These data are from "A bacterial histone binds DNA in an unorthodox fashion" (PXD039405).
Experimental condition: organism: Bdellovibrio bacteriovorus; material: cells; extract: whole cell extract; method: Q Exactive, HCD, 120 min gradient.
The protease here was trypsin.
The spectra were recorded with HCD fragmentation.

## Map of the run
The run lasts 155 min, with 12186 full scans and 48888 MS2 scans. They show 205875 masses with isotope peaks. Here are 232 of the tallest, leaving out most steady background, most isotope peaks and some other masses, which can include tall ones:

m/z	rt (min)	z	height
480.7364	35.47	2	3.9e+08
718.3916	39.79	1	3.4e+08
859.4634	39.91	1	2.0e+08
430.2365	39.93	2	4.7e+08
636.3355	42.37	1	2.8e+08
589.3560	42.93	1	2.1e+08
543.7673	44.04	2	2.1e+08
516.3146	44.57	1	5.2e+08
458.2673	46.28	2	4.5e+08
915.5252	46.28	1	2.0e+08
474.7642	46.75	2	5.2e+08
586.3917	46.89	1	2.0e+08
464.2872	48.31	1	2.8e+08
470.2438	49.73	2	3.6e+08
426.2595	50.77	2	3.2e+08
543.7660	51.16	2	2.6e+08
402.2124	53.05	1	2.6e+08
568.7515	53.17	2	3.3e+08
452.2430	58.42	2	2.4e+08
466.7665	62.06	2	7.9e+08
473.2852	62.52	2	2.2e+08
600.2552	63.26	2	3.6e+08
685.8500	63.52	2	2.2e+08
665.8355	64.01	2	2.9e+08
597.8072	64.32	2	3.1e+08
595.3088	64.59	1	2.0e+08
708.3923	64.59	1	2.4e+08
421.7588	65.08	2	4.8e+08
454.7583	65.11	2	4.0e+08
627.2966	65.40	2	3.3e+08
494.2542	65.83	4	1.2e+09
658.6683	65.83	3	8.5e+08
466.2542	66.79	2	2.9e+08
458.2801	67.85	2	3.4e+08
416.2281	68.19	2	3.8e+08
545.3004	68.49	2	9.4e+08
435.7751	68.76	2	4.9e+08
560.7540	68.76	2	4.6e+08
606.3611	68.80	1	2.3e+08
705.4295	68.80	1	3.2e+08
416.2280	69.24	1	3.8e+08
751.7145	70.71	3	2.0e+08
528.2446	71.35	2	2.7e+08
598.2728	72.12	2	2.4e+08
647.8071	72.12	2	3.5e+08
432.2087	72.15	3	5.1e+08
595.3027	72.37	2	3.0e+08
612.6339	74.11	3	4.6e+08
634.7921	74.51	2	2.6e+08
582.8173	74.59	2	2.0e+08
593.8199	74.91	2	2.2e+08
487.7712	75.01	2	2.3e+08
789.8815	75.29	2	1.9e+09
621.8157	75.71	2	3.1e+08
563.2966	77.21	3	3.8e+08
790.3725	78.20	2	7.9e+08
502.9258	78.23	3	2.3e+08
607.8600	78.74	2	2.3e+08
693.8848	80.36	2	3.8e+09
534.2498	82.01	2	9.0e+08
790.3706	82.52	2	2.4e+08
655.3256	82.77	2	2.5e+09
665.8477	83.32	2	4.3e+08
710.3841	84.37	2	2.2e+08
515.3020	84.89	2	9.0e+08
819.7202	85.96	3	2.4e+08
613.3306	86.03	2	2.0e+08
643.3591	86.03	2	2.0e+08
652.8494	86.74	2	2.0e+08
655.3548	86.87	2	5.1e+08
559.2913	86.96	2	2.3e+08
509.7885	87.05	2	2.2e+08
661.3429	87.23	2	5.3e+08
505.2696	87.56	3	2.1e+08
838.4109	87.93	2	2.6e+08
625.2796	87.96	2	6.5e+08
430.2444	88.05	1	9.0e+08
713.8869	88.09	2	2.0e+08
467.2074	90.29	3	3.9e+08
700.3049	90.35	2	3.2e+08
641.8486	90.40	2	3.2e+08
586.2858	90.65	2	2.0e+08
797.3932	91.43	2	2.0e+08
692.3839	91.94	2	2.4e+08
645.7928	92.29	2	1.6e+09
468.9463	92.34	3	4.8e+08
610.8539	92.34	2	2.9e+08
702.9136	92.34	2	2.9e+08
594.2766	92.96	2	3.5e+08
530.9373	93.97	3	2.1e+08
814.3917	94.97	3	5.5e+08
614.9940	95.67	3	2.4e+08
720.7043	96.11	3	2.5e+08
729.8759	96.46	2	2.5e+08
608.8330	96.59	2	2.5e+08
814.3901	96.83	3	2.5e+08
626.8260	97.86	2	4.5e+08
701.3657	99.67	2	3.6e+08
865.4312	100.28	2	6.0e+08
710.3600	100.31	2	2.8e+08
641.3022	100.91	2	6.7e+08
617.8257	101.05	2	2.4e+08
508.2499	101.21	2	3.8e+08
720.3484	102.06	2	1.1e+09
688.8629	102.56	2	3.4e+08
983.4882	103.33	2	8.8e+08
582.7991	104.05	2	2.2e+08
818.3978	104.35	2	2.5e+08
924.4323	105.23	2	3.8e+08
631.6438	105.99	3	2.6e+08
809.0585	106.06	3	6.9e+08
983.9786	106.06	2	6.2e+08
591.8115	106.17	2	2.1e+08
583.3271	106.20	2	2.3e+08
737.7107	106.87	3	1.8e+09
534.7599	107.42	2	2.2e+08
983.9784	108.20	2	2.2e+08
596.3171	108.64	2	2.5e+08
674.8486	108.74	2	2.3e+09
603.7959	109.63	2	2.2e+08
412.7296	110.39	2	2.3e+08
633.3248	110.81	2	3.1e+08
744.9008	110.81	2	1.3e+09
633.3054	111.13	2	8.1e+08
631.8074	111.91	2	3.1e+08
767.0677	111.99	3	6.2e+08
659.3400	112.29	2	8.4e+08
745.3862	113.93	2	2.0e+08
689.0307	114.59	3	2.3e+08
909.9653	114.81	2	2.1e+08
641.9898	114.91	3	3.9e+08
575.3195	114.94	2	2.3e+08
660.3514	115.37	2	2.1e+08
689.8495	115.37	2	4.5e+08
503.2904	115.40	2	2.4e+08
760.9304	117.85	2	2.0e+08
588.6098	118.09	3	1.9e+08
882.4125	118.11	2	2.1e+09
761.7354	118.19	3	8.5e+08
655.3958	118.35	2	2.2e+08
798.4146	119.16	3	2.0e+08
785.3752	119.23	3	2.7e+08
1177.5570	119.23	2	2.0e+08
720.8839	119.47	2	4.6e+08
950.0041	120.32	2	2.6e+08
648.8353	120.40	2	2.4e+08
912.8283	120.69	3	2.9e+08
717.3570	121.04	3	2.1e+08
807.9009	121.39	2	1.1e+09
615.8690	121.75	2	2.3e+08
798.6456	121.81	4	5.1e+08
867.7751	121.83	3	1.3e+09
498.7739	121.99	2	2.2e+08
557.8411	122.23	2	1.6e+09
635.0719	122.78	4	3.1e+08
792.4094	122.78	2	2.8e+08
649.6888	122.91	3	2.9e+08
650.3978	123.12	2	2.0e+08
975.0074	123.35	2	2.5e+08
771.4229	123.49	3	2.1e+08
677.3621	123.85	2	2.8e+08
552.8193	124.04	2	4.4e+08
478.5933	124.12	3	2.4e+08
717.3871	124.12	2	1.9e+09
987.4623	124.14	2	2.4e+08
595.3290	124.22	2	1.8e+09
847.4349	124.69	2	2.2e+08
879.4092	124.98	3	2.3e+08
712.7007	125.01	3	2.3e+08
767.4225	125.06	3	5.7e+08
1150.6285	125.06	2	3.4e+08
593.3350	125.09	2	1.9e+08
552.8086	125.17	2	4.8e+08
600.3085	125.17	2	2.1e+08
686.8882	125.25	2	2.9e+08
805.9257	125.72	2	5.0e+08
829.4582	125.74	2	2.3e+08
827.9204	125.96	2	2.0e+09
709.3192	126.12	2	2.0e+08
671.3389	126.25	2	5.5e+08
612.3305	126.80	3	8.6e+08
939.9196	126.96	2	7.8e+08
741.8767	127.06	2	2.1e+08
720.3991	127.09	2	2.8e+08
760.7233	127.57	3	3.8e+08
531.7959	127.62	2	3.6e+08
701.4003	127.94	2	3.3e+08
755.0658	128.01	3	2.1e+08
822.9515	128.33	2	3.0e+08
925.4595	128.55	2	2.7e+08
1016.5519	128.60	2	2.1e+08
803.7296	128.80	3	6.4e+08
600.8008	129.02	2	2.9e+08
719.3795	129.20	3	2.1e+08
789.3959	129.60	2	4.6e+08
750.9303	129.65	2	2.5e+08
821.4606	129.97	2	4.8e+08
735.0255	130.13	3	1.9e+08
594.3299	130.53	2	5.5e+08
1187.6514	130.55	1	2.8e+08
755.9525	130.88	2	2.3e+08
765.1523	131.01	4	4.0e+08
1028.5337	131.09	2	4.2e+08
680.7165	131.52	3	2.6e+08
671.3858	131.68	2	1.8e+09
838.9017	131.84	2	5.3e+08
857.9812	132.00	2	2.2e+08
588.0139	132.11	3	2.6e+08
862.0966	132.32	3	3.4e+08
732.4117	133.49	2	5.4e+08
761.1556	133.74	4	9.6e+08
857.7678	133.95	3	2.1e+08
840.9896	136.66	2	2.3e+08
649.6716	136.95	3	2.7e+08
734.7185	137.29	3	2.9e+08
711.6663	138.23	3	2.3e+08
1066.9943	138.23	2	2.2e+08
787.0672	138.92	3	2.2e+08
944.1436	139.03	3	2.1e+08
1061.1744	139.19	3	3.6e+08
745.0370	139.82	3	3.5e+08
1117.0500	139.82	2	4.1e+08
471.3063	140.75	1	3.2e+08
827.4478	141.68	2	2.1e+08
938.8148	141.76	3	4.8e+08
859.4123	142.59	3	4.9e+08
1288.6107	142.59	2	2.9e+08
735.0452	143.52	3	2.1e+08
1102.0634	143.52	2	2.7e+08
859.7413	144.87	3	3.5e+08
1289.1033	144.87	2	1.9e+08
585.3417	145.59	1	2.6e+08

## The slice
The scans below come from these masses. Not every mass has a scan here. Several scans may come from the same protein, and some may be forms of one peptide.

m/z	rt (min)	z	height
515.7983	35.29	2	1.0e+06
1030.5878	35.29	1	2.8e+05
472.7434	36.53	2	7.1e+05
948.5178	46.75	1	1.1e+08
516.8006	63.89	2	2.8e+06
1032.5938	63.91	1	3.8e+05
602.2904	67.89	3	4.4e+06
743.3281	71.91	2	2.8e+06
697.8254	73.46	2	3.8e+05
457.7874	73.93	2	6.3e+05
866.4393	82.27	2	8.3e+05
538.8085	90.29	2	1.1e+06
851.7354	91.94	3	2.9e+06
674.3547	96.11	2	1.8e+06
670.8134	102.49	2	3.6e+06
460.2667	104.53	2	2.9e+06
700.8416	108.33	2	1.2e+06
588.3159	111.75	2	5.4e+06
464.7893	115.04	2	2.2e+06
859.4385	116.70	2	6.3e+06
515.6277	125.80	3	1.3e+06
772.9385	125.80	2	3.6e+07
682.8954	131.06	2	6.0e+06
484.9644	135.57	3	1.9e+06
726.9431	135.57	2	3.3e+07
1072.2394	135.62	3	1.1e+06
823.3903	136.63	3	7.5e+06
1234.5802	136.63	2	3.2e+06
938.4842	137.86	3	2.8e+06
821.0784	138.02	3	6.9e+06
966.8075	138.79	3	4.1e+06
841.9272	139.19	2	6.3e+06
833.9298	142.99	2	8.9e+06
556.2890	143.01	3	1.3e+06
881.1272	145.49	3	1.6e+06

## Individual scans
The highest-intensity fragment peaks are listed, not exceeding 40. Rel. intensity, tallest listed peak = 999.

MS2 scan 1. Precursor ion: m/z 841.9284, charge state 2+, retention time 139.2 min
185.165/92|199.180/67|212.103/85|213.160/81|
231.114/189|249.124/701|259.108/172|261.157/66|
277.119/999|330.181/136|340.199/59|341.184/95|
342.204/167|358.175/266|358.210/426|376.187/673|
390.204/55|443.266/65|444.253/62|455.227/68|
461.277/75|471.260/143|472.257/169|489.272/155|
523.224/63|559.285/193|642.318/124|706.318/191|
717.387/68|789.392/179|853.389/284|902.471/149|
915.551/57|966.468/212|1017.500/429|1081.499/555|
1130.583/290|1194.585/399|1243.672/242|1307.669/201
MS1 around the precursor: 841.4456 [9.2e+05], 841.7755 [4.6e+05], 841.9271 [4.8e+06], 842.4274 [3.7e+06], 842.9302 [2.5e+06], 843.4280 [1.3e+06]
What it could be:
* EFVLLDLFM[+15.9949]SNPNK 99%
Matched peaks: 185.165 is VL-CO internal | 212.103 is NP internal | 213.160 is VL internal | 249.124 is a2 | 259.108 is b2-H2O | 261.157 is y2 | 277.119 is b2 | 340.199 is y3-H2O | 341.184 is y3-NH3 | 342.204 is LLD internal | 358.175 is b3-H2O | 358.210 is y3 | 376.187 is b3 | 455.227 is y4-NH3 | 461.277 is a4 | 471.260 is b4-H2O | 472.257 is y4 | 489.272 is b4 | 523.224 is DLFM[+15.9949] internal | 559.285 is y5 | 642.318 is y6-CH4SO | 706.318 is y6 | 717.387 is b6 | 789.392 is y7-CH4SO | 853.389 is y7 | 902.471 is y8-CH4SO | 966.468 is y8 | 1017.500 is y9-CH4SO | 1081.499 is y9 | 1130.583 is y10-CH4SO | 1194.585 is y10 | 1243.672 is y11-CH4SO | 1307.669 is y11

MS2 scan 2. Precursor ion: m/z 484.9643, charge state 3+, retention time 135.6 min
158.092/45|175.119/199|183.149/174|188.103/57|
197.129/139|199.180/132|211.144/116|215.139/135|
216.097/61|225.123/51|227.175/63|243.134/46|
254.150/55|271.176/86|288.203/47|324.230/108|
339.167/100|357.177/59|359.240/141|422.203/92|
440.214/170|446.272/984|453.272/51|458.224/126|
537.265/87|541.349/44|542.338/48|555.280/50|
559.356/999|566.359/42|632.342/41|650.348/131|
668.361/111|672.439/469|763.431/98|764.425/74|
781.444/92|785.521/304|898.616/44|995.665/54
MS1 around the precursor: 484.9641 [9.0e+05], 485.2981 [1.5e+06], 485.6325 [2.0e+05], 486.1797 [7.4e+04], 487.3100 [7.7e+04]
What it could be:
* EINTPILILSALR 95%
Matched peaks: 158.092 is y1-NH3 | 175.119 is y1 | 183.149 is PI-CO internal | 188.103 is NT-CO internal | 199.180 is IL-CO internal | 211.144 is PI internal | 215.139 is a2 | 216.097 is NT internal | 225.123 is b2-H2O | 227.175 is IL internal | 243.134 is b2 | 271.176 is y2-NH3 | 288.203 is y2 | 324.230 is PIL internal | 339.167 is b3-H2O | 357.177 is b3 | 359.240 is y3 | 440.214 is b4-H2O | 446.272 is y4 | 458.224 is b4 | 537.265 is b5-H2O | 541.349 is y5-H2O | 555.280 is b5 | 559.356 is y5 | 650.348 is b6-H2O | 668.361 is b6 | 672.439 is y6 | 763.431 is b7-H2O | 764.425 is b7-NH3 | 781.444 is b7 | 785.521 is y7 | 898.616 is y8 | 995.665 is y9

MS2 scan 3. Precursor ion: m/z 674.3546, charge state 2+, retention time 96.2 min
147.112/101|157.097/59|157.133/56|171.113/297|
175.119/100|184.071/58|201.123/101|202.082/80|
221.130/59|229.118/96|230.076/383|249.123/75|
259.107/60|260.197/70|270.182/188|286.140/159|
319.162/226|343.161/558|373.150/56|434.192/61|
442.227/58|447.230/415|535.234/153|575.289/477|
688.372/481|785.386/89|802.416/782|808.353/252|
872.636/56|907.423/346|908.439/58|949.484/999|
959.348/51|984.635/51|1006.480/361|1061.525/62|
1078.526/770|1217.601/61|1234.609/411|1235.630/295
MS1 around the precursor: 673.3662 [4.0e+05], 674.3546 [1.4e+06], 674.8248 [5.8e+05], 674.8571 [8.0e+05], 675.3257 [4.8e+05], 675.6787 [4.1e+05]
What it could be:
* LGVEFNLQSNAR 50%
* IGVEFNLQSNAR 50%
Leucine and isoleucine cannot be told apart here.
Matched peaks, assuming the first: 157.097 is GV internal | 171.113 is b2 | 175.119 is y1 | 184.071 is SN-H2O internal | 201.123 is VE-CO internal | 202.082 is SN internal | 229.118 is VE internal | 270.182 is b3 | 286.140 is GVE internal | 447.230 is y4 | 575.289 is y5 | 688.372 is y6 | 785.386 is y7-NH3 | 802.416 is y7 | 949.484 is y8 | 1078.526 is y9 | 1217.601 is y11-NH3 | 1234.609 is y11

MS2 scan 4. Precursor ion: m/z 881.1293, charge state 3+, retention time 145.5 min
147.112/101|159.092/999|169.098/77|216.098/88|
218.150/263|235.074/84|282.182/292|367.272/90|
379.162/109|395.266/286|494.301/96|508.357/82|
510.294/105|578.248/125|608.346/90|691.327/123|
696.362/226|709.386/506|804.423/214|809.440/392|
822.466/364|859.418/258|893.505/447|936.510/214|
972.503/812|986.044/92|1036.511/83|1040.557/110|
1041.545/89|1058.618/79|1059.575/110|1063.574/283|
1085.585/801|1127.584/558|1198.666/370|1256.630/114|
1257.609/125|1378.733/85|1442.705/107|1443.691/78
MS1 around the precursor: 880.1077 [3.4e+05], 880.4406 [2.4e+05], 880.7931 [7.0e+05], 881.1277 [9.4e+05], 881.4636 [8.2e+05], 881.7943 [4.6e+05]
What it could be:
* IPAIIDGEYILWESM[+15.9949]AITNYLAK isolated at M+1 99%
Matched peaks: 147.112 is y1 | 159.092 is imm W | 169.098 is PA internal | 216.098 is TN internal | 218.150 is y2 | 235.074 is SM[+15.9949] internal | 282.182 is b3 | 367.272 is a4 | 379.162 is TNY internal | 395.266 is b4 | 494.301 is y4 | 508.357 is b5 | 510.294 is PAIID internal | 608.346 is y5 | 709.386 is y6 | 809.440 is b8 | 822.466 is y7 | 893.505 is y8 | 972.503 is b9 | 1040.557 is y9 | 1063.574 is y10-CH4SO | 1085.585 is b10 | 1127.584 is y10 | 1198.666 is b11 | 1256.630 is y11 | 1442.705 is y12

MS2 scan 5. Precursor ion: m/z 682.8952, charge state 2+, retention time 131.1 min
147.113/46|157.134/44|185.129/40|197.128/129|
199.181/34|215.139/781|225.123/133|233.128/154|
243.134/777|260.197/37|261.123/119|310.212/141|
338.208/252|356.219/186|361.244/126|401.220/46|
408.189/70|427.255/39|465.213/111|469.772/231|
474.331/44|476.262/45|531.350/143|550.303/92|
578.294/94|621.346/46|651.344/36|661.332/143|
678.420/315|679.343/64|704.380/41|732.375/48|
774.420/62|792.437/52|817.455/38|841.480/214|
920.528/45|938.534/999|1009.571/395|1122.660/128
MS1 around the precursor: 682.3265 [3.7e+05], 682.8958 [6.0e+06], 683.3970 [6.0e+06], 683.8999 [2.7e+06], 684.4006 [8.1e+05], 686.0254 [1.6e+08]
What it could be:
* ELIAPYFGLTLK 99%
Matched peaks: 147.113 is y1 | 157.134 is IA-CO internal | 185.129 is IA internal | 215.139 is a2 | 225.123 is b2-H2O | 233.128 is PY-CO internal | 243.134 is b2 | 260.197 is y2 | 261.123 is PY internal | 338.208 is b3-H2O | 356.219 is b3 | 361.244 is y3 | 408.189 is PYF internal | 427.255 is b4 | 465.213 is PYFG internal | 469.772 is y8++ | 474.331 is y4 | 531.350 is y5 | 578.294 is PYFGL internal | 678.420 is y6 | 679.343 is PYFGLT internal | 841.480 is y7 | 920.528 is y8-H2O | 938.534 is y8 | 1009.571 is y9 | 1122.660 is y10

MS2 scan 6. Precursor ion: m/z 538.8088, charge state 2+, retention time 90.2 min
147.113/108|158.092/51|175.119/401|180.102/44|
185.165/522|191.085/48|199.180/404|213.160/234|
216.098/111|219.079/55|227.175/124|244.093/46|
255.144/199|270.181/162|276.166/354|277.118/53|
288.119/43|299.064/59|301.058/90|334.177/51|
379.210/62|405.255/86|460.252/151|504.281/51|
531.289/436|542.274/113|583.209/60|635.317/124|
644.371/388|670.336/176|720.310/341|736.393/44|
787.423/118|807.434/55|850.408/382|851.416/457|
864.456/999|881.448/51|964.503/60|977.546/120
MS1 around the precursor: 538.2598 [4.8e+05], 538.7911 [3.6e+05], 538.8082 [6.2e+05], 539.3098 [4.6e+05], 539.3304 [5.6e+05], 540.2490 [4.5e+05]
What it could be:
* VLGYIAVADR 99%
Matched peaks: 158.092 is y1-NH3 | 175.119 is y1 | 185.165 is a2 | 213.160 is b2 | 270.181 is b3 | 334.177 is LGY internal | 460.252 is y4 | 531.289 is y5 | 644.371 is y6 | 807.434 is y7 | 864.456 is y8 | 977.546 is y9

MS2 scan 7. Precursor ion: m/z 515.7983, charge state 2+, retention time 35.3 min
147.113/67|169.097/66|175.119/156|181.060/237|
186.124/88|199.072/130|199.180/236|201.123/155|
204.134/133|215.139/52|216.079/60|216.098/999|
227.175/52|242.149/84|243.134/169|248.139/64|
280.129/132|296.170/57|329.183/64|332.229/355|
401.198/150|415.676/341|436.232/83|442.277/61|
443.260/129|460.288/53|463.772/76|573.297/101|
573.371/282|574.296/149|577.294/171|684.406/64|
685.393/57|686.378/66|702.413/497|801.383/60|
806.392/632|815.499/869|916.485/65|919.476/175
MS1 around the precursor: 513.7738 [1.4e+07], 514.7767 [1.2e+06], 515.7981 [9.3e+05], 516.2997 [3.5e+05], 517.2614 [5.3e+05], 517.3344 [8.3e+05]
What it could be:
* NTLEAGLKGK 99%
Matched peaks: 147.113 is y1 | 186.124 is y2-H2O | 199.072 is b2-NH3 | 204.134 is y2 | 215.139 is TL internal | 216.098 is b2 | 242.149 is AGL internal | 243.134 is LE internal | 329.183 is b3 | 332.229 is y3 | 573.371 is y6 | 684.406 is y7-H2O | 685.393 is y7-NH3 | 702.413 is y7 | 815.499 is y8

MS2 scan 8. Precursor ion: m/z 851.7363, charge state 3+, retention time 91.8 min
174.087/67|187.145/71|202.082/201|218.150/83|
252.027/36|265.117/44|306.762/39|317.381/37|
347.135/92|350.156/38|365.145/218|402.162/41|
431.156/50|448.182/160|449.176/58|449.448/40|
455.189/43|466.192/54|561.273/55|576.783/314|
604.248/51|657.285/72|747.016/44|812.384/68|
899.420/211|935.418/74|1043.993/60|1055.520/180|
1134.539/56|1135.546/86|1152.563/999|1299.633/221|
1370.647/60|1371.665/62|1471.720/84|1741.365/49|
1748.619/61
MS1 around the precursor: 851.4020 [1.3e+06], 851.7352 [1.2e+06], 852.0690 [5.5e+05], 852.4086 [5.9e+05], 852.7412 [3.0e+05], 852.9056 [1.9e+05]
What it could be:
* NSYTLTTDGQTAFPGVSNHDVEAK isolated at M+1 90%
Matched peaks: 174.087 is a2 | 202.082 is b2 | 218.150 is y2 | 265.117 is YT internal | 347.135 is b3-H2O | 365.145 is b3 | 402.162 is TDGQ internal | 448.182 is b4-H2O | 466.192 is b4 | 561.273 is b5-H2O | 576.783 is y11++ | 812.384 is y7 | 899.420 is y8 | 935.418 is b9-H2O | 1043.993 is y20++ | 1055.520 is y10 | 1134.539 is y11-H2O | 1135.546 is y11-NH3 | 1152.563 is y11 | 1299.633 is y12 | 1370.647 is y13 | 1471.720 is y14

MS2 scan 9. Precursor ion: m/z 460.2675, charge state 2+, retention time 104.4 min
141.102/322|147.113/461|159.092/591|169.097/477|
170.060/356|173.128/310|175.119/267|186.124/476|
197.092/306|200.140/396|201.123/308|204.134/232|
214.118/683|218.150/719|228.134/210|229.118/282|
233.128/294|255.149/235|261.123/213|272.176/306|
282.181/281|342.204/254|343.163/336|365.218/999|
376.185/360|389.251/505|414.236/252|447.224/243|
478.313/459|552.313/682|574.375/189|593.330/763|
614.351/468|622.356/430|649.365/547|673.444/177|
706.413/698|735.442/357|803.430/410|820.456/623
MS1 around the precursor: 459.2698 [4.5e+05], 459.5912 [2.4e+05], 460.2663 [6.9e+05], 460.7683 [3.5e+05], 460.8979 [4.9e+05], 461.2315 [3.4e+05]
What it could be:
* VNIDIFAK 70%
* VNIDLFAK 25%
Leucine and isoleucine cannot be told apart here.
Matched peaks, assuming the first: 147.113 is y1 | 186.124 is a2 | 197.092 is b2-NH3 | 200.140 is y2-H2O | 201.123 is y2-NH3 | 214.118 is b2 | 218.150 is y2 | 342.204 is IDI internal | 343.163 is NID internal | 365.218 is y3 | 376.185 is DIF internal | 447.224 is DIFA internal | 593.330 is y5 | 706.413 is y6 | 803.430 is y7-NH3 | 820.456 is y7

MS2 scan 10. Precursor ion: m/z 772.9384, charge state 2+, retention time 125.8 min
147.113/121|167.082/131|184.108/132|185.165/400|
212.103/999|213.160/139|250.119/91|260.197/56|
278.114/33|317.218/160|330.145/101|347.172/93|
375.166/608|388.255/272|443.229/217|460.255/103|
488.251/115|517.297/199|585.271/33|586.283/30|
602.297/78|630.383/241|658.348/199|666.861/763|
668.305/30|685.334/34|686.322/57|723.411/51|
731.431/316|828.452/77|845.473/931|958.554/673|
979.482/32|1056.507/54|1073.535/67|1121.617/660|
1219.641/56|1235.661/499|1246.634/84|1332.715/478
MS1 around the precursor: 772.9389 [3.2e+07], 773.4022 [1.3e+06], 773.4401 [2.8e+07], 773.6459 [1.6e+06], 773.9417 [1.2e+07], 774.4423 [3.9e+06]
What it could be:
* VLPNYLNTLEAGLK 99%
Matched peaks: 147.113 is y1 | 184.108 is PN-CO internal | 185.165 is a2 | 212.103 is PN internal | 213.160 is b2 | 250.119 is NY-CO internal | 260.197 is y2 | 278.114 is NY internal | 317.218 is y3 | 375.166 is PNY internal | 388.255 is y4 | 488.251 is LPNY internal | 517.297 is y5 | 602.297 is PNYLN internal | 630.383 is y6 | 658.348 is y12-NH3++ | 666.861 is y12++ | 731.431 is y7 | 828.452 is y8-NH3 | 845.473 is y8 | 958.554 is y9 | 1121.617 is y10 | 1235.661 is y11 | 1332.715 is y12

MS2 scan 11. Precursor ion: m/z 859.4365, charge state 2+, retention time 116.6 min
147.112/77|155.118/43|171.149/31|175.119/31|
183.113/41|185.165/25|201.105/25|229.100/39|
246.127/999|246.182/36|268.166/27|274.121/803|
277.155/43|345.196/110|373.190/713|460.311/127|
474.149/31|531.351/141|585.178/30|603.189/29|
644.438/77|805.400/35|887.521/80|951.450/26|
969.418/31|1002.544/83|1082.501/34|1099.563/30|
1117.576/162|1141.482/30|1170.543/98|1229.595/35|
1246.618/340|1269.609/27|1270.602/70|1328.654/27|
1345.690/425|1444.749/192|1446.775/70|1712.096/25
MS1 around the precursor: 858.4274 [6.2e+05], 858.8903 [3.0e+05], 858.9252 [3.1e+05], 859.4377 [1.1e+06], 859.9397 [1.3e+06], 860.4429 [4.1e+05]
What it could be:
* C[+57.0215]LVVEDDNEIATIVK 99%
Matched peaks: 147.112 is y1 | 246.127 is a2 | 246.182 is y2 | 274.121 is b2 | 345.196 is a3 | 373.190 is b3 | 460.311 is y4 | 474.149 is EDDN internal | 531.351 is y5 | 644.438 is y6 | 887.521 is y8 | 1002.544 is y9 | 1099.563 is y10-H2O | 1117.576 is y10 | 1229.595 is y11-NH3 | 1246.618 is y11 | 1328.654 is y12-NH3 | 1345.690 is y12 | 1444.749 is y13

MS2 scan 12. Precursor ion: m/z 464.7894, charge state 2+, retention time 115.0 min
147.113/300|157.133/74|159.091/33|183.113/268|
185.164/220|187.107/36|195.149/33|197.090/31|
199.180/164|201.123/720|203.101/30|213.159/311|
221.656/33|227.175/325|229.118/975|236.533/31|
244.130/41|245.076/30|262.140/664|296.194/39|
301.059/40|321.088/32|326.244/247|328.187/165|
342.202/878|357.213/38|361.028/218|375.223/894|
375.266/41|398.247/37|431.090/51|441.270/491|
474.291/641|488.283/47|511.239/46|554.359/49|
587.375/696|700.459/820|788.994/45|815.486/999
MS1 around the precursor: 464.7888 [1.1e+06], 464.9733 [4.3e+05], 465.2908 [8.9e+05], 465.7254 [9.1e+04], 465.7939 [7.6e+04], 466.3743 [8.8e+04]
What it could be:
* IDILVLDK 99%
Matched peaks: 147.113 is y1 | 185.164 is LV-CO internal | 199.180 is IL-CO internal | 201.123 is a2 | 213.159 is LV internal | 227.175 is IL internal | 229.118 is b2 | 244.130 is y2-H2O | 262.140 is y2 | 326.244 is ILV internal | 328.187 is VLD internal | 342.202 is b3 | 357.213 is y3-H2O | 375.223 is y3 | 441.270 is DILV internal | 474.291 is y4 | 554.359 is b5 | 587.375 is y5 | 700.459 is y6 | 815.486 is y7

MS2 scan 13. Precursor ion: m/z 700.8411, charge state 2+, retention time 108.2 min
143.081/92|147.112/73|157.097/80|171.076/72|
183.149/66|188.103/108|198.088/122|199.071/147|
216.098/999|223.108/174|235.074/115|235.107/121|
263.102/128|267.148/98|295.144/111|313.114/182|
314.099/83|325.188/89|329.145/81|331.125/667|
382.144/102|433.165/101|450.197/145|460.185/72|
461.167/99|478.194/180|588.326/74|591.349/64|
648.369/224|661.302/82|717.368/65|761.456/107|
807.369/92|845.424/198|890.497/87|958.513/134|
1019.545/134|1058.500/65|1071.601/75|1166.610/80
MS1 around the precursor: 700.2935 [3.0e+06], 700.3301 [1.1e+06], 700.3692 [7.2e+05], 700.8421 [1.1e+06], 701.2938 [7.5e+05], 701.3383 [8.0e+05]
What it could be:
* M[+15.9949]SFEELGPTFVK 99%
Matched peaks: 147.112 is y1 | 171.076 is b2-CH4SO | 235.074 is b2 | 382.144 is b3 | 591.349 is y5 | 648.369 is y6 | 761.456 is y7 | 890.497 is y8 | 1019.545 is y9 | 1166.610 is y10

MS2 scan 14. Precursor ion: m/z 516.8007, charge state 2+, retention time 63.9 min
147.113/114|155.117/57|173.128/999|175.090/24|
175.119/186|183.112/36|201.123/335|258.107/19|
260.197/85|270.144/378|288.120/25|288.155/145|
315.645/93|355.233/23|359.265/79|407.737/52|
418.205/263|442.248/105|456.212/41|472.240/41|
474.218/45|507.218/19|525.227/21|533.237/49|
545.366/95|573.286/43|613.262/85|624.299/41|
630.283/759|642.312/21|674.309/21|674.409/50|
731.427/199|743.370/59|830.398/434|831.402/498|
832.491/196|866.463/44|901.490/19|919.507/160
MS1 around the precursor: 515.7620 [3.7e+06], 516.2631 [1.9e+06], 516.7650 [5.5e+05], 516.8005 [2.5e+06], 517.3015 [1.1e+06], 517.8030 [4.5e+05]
What it could be:
* LSTGESVVIK 99%
Matched peaks: 147.113 is y1 | 173.128 is a2 | 183.112 is b2-H2O | 201.123 is b2 | 260.197 is y2 | 288.120 is TGE internal | 359.265 is y3 | 407.737 is y8-H2O++ | 545.366 is y5 | 674.409 is y6 | 731.427 is y7 | 901.490 is y9-H2O | 919.507 is y9
Another precursor seems to contribute: SISIPDQDR, 2+, precursor 515.76. Ions: 175.119 is y1 | 288.155 is b3 | 418.205 is y3 | 630.283 is y5 | 743.370 is y6 | 830.398 is y7

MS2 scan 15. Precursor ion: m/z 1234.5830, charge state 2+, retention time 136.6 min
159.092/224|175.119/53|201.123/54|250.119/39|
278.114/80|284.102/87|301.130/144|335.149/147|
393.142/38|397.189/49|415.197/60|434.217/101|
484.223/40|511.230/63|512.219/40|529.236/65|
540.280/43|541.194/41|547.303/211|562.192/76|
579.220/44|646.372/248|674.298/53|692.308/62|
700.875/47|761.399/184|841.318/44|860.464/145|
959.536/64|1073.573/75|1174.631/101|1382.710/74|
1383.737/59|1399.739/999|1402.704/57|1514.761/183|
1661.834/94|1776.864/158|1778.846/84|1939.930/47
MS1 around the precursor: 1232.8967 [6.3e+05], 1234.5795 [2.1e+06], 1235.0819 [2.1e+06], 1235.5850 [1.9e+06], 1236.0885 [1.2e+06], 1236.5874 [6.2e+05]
What it could be:
* EVWNYDFDPQTNVVDVLVC[+57.0215]R 99%
Matched peaks: 159.092 is imm W | 175.119 is y1 | 201.123 is a2 | 250.119 is NY-CO internal | 278.114 is NY internal | 301.130 is WN internal | 335.149 is y2 | 393.142 is NYD internal | 397.189 is b3-H2O | 415.197 is b3 | 434.217 is y3 | 511.230 is b4-H2O | 512.219 is b4-NH3 | 529.236 is b4 | 540.280 is PQTNV internal | 541.194 is YDFD internal | 547.303 is y4 | 579.220 is WNYD internal | 646.372 is y5 | 674.298 is b5-H2O | 692.308 is b5 | 761.399 is y6 | 860.464 is y7 | 959.536 is y8 | 1073.573 is y9 | 1174.631 is y10 | 1382.710 is y12-NH3 | 1399.739 is y12 | 1514.761 is y13 | 1661.834 is y14 | 1776.864 is y15 | 1939.930 is y16

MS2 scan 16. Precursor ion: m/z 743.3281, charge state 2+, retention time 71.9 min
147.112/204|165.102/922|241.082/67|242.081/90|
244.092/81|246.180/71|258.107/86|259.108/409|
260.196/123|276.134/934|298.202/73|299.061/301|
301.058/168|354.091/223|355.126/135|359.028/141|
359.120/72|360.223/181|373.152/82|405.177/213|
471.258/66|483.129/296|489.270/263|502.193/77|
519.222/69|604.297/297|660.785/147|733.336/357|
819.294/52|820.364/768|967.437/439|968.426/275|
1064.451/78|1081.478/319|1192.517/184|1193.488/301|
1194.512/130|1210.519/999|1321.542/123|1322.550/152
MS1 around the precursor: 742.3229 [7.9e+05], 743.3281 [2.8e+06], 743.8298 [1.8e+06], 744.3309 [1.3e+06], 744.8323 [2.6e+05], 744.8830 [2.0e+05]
What it could be:
* FQENFSEDENVK 99%
Matched peaks: 147.112 is y1 | 244.092 is EN internal | 246.180 is y2 | 258.107 is QE internal | 259.108 is b2-NH3 | 276.134 is b2 | 359.120 is DEN internal | 360.223 is y3 | 405.177 is b3 | 471.258 is y4-H2O | 489.270 is y4 | 502.193 is b4-NH3 | 519.222 is b4 | 604.297 is y5 | 660.785 is y11-H2O++ | 733.336 is y6 | 820.364 is y7 | 967.437 is y8 | 1064.451 is y9-NH3 | 1081.478 is y9 | 1192.517 is y10-H2O | 1193.488 is y10-NH3 | 1210.519 is y10 | 1321.542 is b11-H2O | 1322.550 is b11-H2O isotope

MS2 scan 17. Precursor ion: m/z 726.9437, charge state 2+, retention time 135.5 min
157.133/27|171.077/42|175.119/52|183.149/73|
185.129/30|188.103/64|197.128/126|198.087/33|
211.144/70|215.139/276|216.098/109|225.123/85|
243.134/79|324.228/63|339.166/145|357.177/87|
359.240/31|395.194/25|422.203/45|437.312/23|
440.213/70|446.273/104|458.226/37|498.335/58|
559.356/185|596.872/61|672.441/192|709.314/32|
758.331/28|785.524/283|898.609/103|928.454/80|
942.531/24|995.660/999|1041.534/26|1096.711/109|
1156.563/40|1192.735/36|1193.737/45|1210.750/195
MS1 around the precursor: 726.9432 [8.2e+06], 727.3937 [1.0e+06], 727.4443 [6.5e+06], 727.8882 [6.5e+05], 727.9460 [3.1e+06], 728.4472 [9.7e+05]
The same neutral mass as scan 2, at another charge and at about the same time. The peaks in common include that scan's y1, y3, y4, y5, y6, y7, y8 and y9.
What it could be:
* EINTPILILSALR 99%
Matched peaks: 157.133 is AL-CO internal | 175.119 is y1 | 183.149 is PI-CO internal | 185.129 is AL internal | 188.103 is NT-CO internal | 198.087 is NT-H2O internal | 211.144 is PI internal | 215.139 is a2 | 216.098 is NT internal | 225.123 is b2-H2O | 243.134 is b2 | 324.228 is PIL internal | 339.166 is b3-H2O | 357.177 is b3 | 359.240 is y3 | 437.312 is PILI internal | 440.213 is b4-H2O | 446.273 is y4 | 458.226 is b4 | 498.335 is y9++ | 559.356 is y5 | 596.872 is y11-H2O++ | 672.441 is y6 | 785.524 is y7 | 898.609 is y8 | 995.660 is y9 | 1096.711 is y10 | 1192.735 is y11-H2O | 1193.737 is y11-H2O isotope | 1210.750 is y11

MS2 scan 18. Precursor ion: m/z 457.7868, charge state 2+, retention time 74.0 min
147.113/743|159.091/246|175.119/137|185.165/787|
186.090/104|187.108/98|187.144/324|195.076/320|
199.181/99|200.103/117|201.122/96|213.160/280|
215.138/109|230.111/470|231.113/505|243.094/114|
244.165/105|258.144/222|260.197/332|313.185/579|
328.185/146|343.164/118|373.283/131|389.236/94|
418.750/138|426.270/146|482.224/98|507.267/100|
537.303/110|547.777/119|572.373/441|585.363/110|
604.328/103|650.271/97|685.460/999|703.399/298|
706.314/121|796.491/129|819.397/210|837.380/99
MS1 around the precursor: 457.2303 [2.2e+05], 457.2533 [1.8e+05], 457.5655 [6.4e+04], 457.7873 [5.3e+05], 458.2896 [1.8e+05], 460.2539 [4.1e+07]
What it could be:
* TQLAQIIK 99%
Matched peaks: 147.113 is y1 | 230.111 is b2 | 260.197 is y2 | 313.185 is QLA internal | 373.283 is y3 | 426.270 is LAQI internal | 572.373 is y5 | 685.460 is y6 | 796.491 is y7-NH3

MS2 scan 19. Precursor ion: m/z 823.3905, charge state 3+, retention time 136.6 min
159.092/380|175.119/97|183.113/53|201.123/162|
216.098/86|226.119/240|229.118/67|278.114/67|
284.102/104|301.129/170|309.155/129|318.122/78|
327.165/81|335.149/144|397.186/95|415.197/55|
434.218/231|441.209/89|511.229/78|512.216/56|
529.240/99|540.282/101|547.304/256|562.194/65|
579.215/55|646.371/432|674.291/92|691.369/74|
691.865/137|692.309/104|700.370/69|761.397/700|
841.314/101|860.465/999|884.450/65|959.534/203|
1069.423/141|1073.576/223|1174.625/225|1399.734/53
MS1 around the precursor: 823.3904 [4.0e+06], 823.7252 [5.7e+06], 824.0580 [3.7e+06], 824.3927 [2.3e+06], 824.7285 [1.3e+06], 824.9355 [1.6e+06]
The same neutral mass as scan 15, in a different charge state and at about the same time. Recurring here: that scan's y4, y5, y6, y7, y8, y9, y10 and y12.
What it could be:
* EVWNYDFDPQTNVVDVLVC[+57.0215]R 99%
Matched peaks: 159.092 is imm W | 175.119 is y1 | 201.123 is a2 | 216.098 is TN internal | 226.119 is PQ internal | 229.118 is b2 | 278.114 is NY internal | 301.129 is WN internal | 309.155 is PQT-H2O internal | 318.122 is y2-NH3 | 327.165 is PQT internal | 335.149 is y2 | 397.186 is b3-H2O | 415.197 is b3 | 434.218 is y3 | 441.209 is PQTN internal | 511.229 is b4-H2O | 512.216 is b4-NH3 | 529.240 is b4 | 547.304 is y4 | 646.371 is y5 | 674.291 is b5-H2O | 691.369 is y12-H2O++ | 691.865 is y12-NH3++ | 692.309 is b5 | 700.370 is y12++ | 761.397 is y6 | 860.465 is y7 | 959.534 is y8 | 1069.423 is b8 | 1073.576 is y9 | 1174.625 is y10 | 1399.734 is y12

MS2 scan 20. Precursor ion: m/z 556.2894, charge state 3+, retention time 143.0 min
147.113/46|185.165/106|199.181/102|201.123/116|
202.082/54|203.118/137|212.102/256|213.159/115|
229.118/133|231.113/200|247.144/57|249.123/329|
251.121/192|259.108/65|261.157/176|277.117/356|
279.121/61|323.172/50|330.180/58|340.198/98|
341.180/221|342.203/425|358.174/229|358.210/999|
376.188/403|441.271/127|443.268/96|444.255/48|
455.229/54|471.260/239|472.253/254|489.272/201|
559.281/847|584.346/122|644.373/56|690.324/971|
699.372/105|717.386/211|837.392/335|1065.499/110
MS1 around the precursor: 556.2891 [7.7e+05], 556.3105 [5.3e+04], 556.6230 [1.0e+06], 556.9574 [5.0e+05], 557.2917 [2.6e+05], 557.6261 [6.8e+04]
Against scan 1, the neutral mass is about 16.00 Da lighter. The peaks in common include that scan's b2, b3, b4, b6, y2, y3, y4 and y5. Moved by the same mass: scan 1's y6 to 690.324, y7 to 837.392, y9 to 1065.499.
What it could be:
* EFVLLDLFMSNPNK 99%
Matched peaks: 147.113 is y1 | 185.165 is VL-CO internal | 201.123 is LD-CO internal | 202.082 is SN internal | 212.102 is NP internal | 213.159 is VL internal | 229.118 is LD internal | 247.144 is FV internal | 249.123 is a2 | 259.108 is b2-H2O | 261.157 is y2 | 277.117 is b2 | 340.198 is y3-H2O | 341.180 is y3-NH3 | 342.203 is LLD internal | 358.174 is b3-H2O | 358.210 is y3 | 376.188 is b3 | 441.271 is VLLD internal | 455.229 is y4-NH3 | 471.260 is b4-H2O | 472.253 is y4 | 489.272 is b4 | 559.281 is y5 | 584.346 is b5-H2O | 690.324 is y6 | 699.372 is b6-H2O | 717.386 is b6 | 837.392 is y7 | 1065.499 is y9

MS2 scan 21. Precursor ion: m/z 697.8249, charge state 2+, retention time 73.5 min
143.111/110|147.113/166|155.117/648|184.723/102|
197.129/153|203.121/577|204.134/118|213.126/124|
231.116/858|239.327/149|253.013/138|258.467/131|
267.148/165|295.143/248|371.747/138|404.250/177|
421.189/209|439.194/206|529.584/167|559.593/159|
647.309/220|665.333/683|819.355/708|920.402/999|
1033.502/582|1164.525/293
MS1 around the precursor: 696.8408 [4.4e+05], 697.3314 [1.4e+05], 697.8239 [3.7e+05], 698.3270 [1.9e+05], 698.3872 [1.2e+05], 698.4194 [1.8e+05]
What it could be:
* VMMLTGDNEGTAR 90%
Matched peaks: 203.121 is a2 | 231.116 is b2 | 647.309 is y6 | 819.355 is y8 | 920.402 is y9 | 1164.525 is y11

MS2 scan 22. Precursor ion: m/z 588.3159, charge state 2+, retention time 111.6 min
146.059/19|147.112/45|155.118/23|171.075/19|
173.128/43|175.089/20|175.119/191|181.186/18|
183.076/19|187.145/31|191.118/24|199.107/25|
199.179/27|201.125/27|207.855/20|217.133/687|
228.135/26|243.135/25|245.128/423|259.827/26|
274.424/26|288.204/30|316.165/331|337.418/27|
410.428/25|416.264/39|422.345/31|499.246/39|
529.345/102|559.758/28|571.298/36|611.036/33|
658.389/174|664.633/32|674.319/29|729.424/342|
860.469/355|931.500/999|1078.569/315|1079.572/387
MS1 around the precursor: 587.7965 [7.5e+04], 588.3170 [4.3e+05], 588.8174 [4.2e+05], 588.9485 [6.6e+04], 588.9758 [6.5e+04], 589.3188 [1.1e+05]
What it could be:
* PFAMAELQIR 99%
Matched peaks: 175.119 is y1 | 217.133 is a2 | 243.135 is EL internal | 245.128 is b2 | 288.204 is y2 | 316.165 is b3 | 416.264 is y3 | 529.345 is y4 | 658.389 is y5 | 729.424 is y6 | 860.469 is y7 | 931.500 is y8 | 1078.569 is y9 | 1079.572 is y9 isotope

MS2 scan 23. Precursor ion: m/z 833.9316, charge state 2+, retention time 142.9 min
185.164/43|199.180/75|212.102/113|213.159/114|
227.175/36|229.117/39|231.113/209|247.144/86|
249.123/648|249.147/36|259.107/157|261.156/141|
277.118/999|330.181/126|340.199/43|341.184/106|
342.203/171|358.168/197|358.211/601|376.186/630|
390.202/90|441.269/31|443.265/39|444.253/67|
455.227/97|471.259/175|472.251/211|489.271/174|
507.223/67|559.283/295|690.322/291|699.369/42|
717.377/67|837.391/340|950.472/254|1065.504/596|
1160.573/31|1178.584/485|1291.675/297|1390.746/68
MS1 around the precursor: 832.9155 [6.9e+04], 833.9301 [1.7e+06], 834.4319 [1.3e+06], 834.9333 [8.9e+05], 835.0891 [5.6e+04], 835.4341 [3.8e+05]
Same neutral mass as scan 20, at another charge and at about the same time. Recurring here: that scan's b6, y2, y3, y4, y5, y6, y7 and y9.
What it could be:
* EFVLLDLFMSNPNK 99%
Matched peaks: 185.164 is VL-CO internal | 199.180 is LL-CO internal | 212.102 is NP internal | 213.159 is VL internal | 227.175 is LL internal | 229.117 is LD internal | 247.144 is FV internal | 249.123 is a2 | 259.107 is b2-H2O | 261.156 is y2 | 277.118 is b2 | 340.199 is y3-H2O | 341.184 is y3-NH3 | 342.203 is LLD internal | 358.211 is y3 | 376.186 is b3 | 441.269 is VLLD internal | 455.227 is y4-NH3 | 471.259 is b4-H2O | 472.251 is y4 | 489.271 is b4 | 507.223 is DLFM internal | 559.283 is y5 | 690.322 is y6 | 699.369 is b6-H2O | 717.377 is b6 | 837.391 is y7 | 950.472 is y8 | 1065.504 is y9 | 1160.573 is y10-H2O | 1178.584 is y10 | 1291.675 is y11 | 1390.746 is y12

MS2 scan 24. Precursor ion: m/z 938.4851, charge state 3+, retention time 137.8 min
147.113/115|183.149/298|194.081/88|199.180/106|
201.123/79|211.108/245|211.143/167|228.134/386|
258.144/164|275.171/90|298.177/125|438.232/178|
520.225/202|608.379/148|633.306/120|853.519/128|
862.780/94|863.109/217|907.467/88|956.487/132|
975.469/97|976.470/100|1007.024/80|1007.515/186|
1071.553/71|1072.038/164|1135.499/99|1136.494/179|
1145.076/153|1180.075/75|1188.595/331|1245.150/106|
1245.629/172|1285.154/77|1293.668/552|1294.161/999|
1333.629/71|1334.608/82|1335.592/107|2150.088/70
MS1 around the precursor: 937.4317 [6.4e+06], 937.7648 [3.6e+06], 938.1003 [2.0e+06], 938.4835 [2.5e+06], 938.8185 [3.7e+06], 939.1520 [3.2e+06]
What it could be:
* VQPLSFETVETVLREEFGNSLYQK 90%
Matched peaks: 147.113 is y1 | 211.108 is b2-NH3 | 228.134 is b2 | 258.144 is y2-NH3 | 275.171 is y2 | 298.177 is PLS internal | 438.232 is y3 | 862.780 is y22+++ | 863.109 is y22+++ isotope | 956.487 is y8 | 1007.024 is y17++ | 1071.553 is y18++ | 1145.076 is y19++ | 1180.075 is b21-NH3++ | 1188.595 is b21++ | 1245.150 is y21++ | 1285.154 is y22-NH3++ | 1293.668 is y22++ | 1294.161 is y22++ isotope

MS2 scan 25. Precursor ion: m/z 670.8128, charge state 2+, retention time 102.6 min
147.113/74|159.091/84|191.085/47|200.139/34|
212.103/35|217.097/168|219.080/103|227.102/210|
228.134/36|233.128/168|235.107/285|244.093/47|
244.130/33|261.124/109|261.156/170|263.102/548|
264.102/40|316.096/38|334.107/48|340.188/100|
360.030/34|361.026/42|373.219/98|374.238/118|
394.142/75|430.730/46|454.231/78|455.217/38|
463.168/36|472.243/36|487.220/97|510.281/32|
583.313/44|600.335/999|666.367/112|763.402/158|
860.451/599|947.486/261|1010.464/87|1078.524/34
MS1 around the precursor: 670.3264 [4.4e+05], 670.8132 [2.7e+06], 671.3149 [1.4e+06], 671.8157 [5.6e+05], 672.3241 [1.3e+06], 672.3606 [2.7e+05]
What it could be:
* FDMSPYPEINK 99%
Matched peaks: 147.113 is y1 | 191.085 is MS-CO internal | 200.139 is IN-CO internal | 219.080 is MS internal | 227.102 is PE internal | 228.134 is IN internal | 233.128 is PY-CO internal | 235.107 is a2 | 244.130 is y2-NH3 | 261.124 is PY internal | 261.156 is y2 | 263.102 is b2 | 316.096 is DMS-H2O internal | 334.107 is DMS internal | 340.188 is PEI internal | 374.238 is y3 | 394.142 is b3 | 430.730 is y7++ | 454.231 is PEIN internal | 463.168 is b4-H2O | 487.220 is PYPE internal | 583.313 is y5-NH3 | 600.335 is y5 | 763.402 is y6 | 860.451 is y7 | 947.486 is y8 | 1078.524 is y9

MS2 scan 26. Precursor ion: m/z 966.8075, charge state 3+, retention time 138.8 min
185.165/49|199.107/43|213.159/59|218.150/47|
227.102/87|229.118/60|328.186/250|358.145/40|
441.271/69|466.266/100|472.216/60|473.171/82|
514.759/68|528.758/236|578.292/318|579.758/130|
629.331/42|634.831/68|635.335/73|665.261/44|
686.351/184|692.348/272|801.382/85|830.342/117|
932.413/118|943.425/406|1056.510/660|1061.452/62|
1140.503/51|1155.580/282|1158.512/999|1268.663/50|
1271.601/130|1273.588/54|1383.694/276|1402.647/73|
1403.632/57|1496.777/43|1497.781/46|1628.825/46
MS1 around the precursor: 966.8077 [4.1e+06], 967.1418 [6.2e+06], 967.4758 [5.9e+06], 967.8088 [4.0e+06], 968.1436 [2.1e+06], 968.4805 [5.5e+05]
What it could be:
* AQTNHYDIIVLDLMLPEMDGYTFAK 99%
Matched peaks: 185.165 is IV-CO internal | 199.107 is PE-CO internal | 213.159 is IV internal | 218.150 is y2 | 227.102 is PE internal | 229.118 is DI internal | 328.186 is VLD internal | 358.145 is PEM internal | 441.271 is DIIV internal | 466.266 is y4 | 472.216 is b8++ | 473.171 is PEMD internal | 528.758 is b9++ | 578.292 is b10++ | 579.758 is y10++ | 629.331 is y5 | 634.831 is b11++ | 635.335 is b11++ isotope | 686.351 is y6 | 692.348 is b12++ | 801.382 is y7 | 830.342 is b7 | 932.413 is y8 | 943.425 is b8 | 1056.510 is b9 | 1061.452 is y9 | 1140.503 is y10-H2O | 1155.580 is b10 | 1158.512 is y10 | 1268.663 is b11 | 1271.601 is y11 | 1383.694 is b12 | 1402.647 is y12 | 1496.777 is b13 | 1497.781 is b13 isotope

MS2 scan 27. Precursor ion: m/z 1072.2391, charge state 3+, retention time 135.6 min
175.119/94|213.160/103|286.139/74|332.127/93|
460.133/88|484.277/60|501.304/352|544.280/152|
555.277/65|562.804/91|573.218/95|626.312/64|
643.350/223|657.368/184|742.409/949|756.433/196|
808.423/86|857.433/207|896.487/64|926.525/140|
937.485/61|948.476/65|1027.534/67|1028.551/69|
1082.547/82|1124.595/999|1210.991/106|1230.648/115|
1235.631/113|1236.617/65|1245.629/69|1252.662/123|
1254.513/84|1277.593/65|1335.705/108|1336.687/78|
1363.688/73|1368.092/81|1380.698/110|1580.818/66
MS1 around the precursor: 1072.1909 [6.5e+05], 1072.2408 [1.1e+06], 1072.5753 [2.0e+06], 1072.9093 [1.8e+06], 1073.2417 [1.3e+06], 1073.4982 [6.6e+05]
What it could be:
* VLVMEALPGVPLSQEASLQQPGIDPEEVIR 90%
Matched peaks: 175.119 is y1 | 213.160 is b2 | 286.139 is GID internal | 332.127 is MEA internal | 555.277 is PLSQE internal | 562.804 is y10++ | 626.312 is PLSQEA internal | 643.350 is b6 | 742.409 is y6 | 756.433 is b7 | 857.433 is y7 | 1027.534 is y9 | 1124.595 is y10 | 1235.631 is y11-NH3 | 1252.662 is y11 | 1363.688 is y12-NH3 | 1380.698 is y12 | 1580.818 is y14

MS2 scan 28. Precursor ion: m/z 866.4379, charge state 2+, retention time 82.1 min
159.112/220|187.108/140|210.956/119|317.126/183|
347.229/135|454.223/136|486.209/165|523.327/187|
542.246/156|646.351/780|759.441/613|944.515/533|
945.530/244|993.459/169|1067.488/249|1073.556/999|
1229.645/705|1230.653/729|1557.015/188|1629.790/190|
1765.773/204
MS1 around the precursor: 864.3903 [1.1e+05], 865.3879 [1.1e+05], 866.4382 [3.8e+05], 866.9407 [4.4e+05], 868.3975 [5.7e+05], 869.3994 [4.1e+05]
What it could be:
* SVMGQGVEGQIGNQSLK 90%
Matched peaks: 159.112 is a2 | 187.108 is b2 | 317.126 is MGQ internal | 347.229 is y3 | 646.351 is y6 | 759.441 is y7 | 944.515 is y9 | 1073.556 is y10 | 1229.645 is y12 | 1230.653 is y12 isotope

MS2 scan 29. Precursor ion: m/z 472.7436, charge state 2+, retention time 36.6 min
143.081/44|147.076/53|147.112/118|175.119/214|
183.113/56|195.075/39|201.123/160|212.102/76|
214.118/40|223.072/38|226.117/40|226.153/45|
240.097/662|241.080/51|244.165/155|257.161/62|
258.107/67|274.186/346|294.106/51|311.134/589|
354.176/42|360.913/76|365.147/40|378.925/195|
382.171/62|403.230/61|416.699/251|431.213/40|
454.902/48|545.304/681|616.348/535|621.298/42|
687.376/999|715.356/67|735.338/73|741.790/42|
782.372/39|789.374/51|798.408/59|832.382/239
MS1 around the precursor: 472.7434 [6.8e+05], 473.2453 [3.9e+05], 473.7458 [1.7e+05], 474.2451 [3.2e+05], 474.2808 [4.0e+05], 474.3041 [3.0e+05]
What it could be:
* EQAAAAEVR 99%
Matched peaks: 143.081 is AA internal | 175.119 is y1 | 214.118 is AAA internal | 240.097 is b2-H2O | 241.080 is b2-NH3 | 257.161 is y2-NH3 | 258.107 is b2 | 274.186 is y2 | 311.134 is b3-H2O | 382.171 is b4-H2O | 403.230 is y3 | 545.304 is y5 | 616.348 is y6 | 687.376 is y7 | 798.408 is y8-NH3

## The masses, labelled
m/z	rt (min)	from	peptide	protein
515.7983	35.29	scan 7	NTLEAGLKGK	gst
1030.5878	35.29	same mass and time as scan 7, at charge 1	NTLEAGLKGK	gst
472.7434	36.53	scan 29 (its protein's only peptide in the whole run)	EQAAAAEVR	Uncharacterized protein (Q6MLI5) (rests on one peptide)
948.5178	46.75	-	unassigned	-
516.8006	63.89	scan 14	LSTGESVVIK	aarF
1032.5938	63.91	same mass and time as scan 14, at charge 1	LSTGESVVIK	aarF
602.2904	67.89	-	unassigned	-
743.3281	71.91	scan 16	FQENFSEDENVK	aarF
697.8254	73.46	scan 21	VMMLTGDNEGTAR	copA
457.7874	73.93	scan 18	TQLAQIIK	copA
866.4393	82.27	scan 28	SVMGQGVEGQIGNQSLK	copA
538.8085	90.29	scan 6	VLGYIAVADR	copA
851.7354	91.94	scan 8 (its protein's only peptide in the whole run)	NSYTLTTDGQTAFPGVSNHDVEAK isolated at M+1	Outer membrane protein beta-barrel domain-containing protein (Q6MII9) (rests on one peptide)
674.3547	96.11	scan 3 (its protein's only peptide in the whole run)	LGVEFNLQSNAR (I or L uncertain)	Outer membrane protein beta-barrel domain-containing protein (Q6MII9) (rests on one peptide)
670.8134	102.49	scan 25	FDMSPYPEINK	gst
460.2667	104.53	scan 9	VNIDIFAK (I or L uncertain)	aarF
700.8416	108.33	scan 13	M[+15.9949]SFEELGPTFVK	aarF
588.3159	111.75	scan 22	PFAMAELQIR	ragA
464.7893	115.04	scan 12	IDILVLDK	copA
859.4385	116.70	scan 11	C[+57.0215]LVVEDDNEIATIVK	ragA
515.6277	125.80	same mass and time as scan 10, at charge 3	VLPNYLNTLEAGLK	gst
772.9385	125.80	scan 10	VLPNYLNTLEAGLK	gst
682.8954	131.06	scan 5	ELIAPYFGLTLK	aarF
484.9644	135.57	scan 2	EINTPILILSALR	ragA
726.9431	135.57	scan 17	EINTPILILSALR	ragA
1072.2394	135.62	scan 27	VLVMEALPGVPLSQEASLQQPGIDPEEVIR	aarF
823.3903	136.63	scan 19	EVWNYDFDPQTNVVDVLVC[+57.0215]R	ragA
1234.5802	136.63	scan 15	EVWNYDFDPQTNVVDVLVC[+57.0215]R	ragA
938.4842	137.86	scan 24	VQPLSFETVETVLREEFGNSLYQK	aarF
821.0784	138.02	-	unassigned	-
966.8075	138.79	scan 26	AQTNHYDIIVLDLMLPEMDGYTFAK	ragA
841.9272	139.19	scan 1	EFVLLDLFM[+15.9949]SNPNK	ragA
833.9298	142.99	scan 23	EFVLLDLFMSNPNK	ragA
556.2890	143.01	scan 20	EFVLLDLFMSNPNK	ragA
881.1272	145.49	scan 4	IPAIIDGEYILWESM[+15.9949]AITNYLAK isolated at M+1	gst

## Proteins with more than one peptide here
- Scans 1, 2, 11, 15, 17, 19, 20, 22, 23 and 26: 6 peptides of Two component response regulator (ragA, Q6MHZ0). These scans cover residues 3-17, 40-64, 70-82, 102-111, 155-168 and 178-197 of its 224 residues.
- Scans 3 and 8: 2 peptides of Outer membrane protein beta-barrel domain-containing protein (Bd3168, Q6MII9). These scans cover residues 119-130 and 148-171 of its 251 residues.
- Scans 4, 7, 10 and 25: 4 peptides of Gst protein (gst, Q6MHF5). These scans cover residues 52-74, 132-147 and 174-184 of its 208 residues.
- Scans 5, 9, 13, 14, 16, 24 and 27: 7 peptides of Gene product involved in ubiquinone production (aarF, Q6MQN8). These scans cover residues 18-29, 56-79, 101-110, 173-184, 197-226, 307-314 and 318-329 of its 510 residues.
- Scans 6, 12, 18, 21 and 28: 5 peptides of Copper-transporting ATPase copA (copA, Q6ML02). These scans cover residues 312-319, 417-424, 487-503, 540-549 and 568-580 of its 724 residues.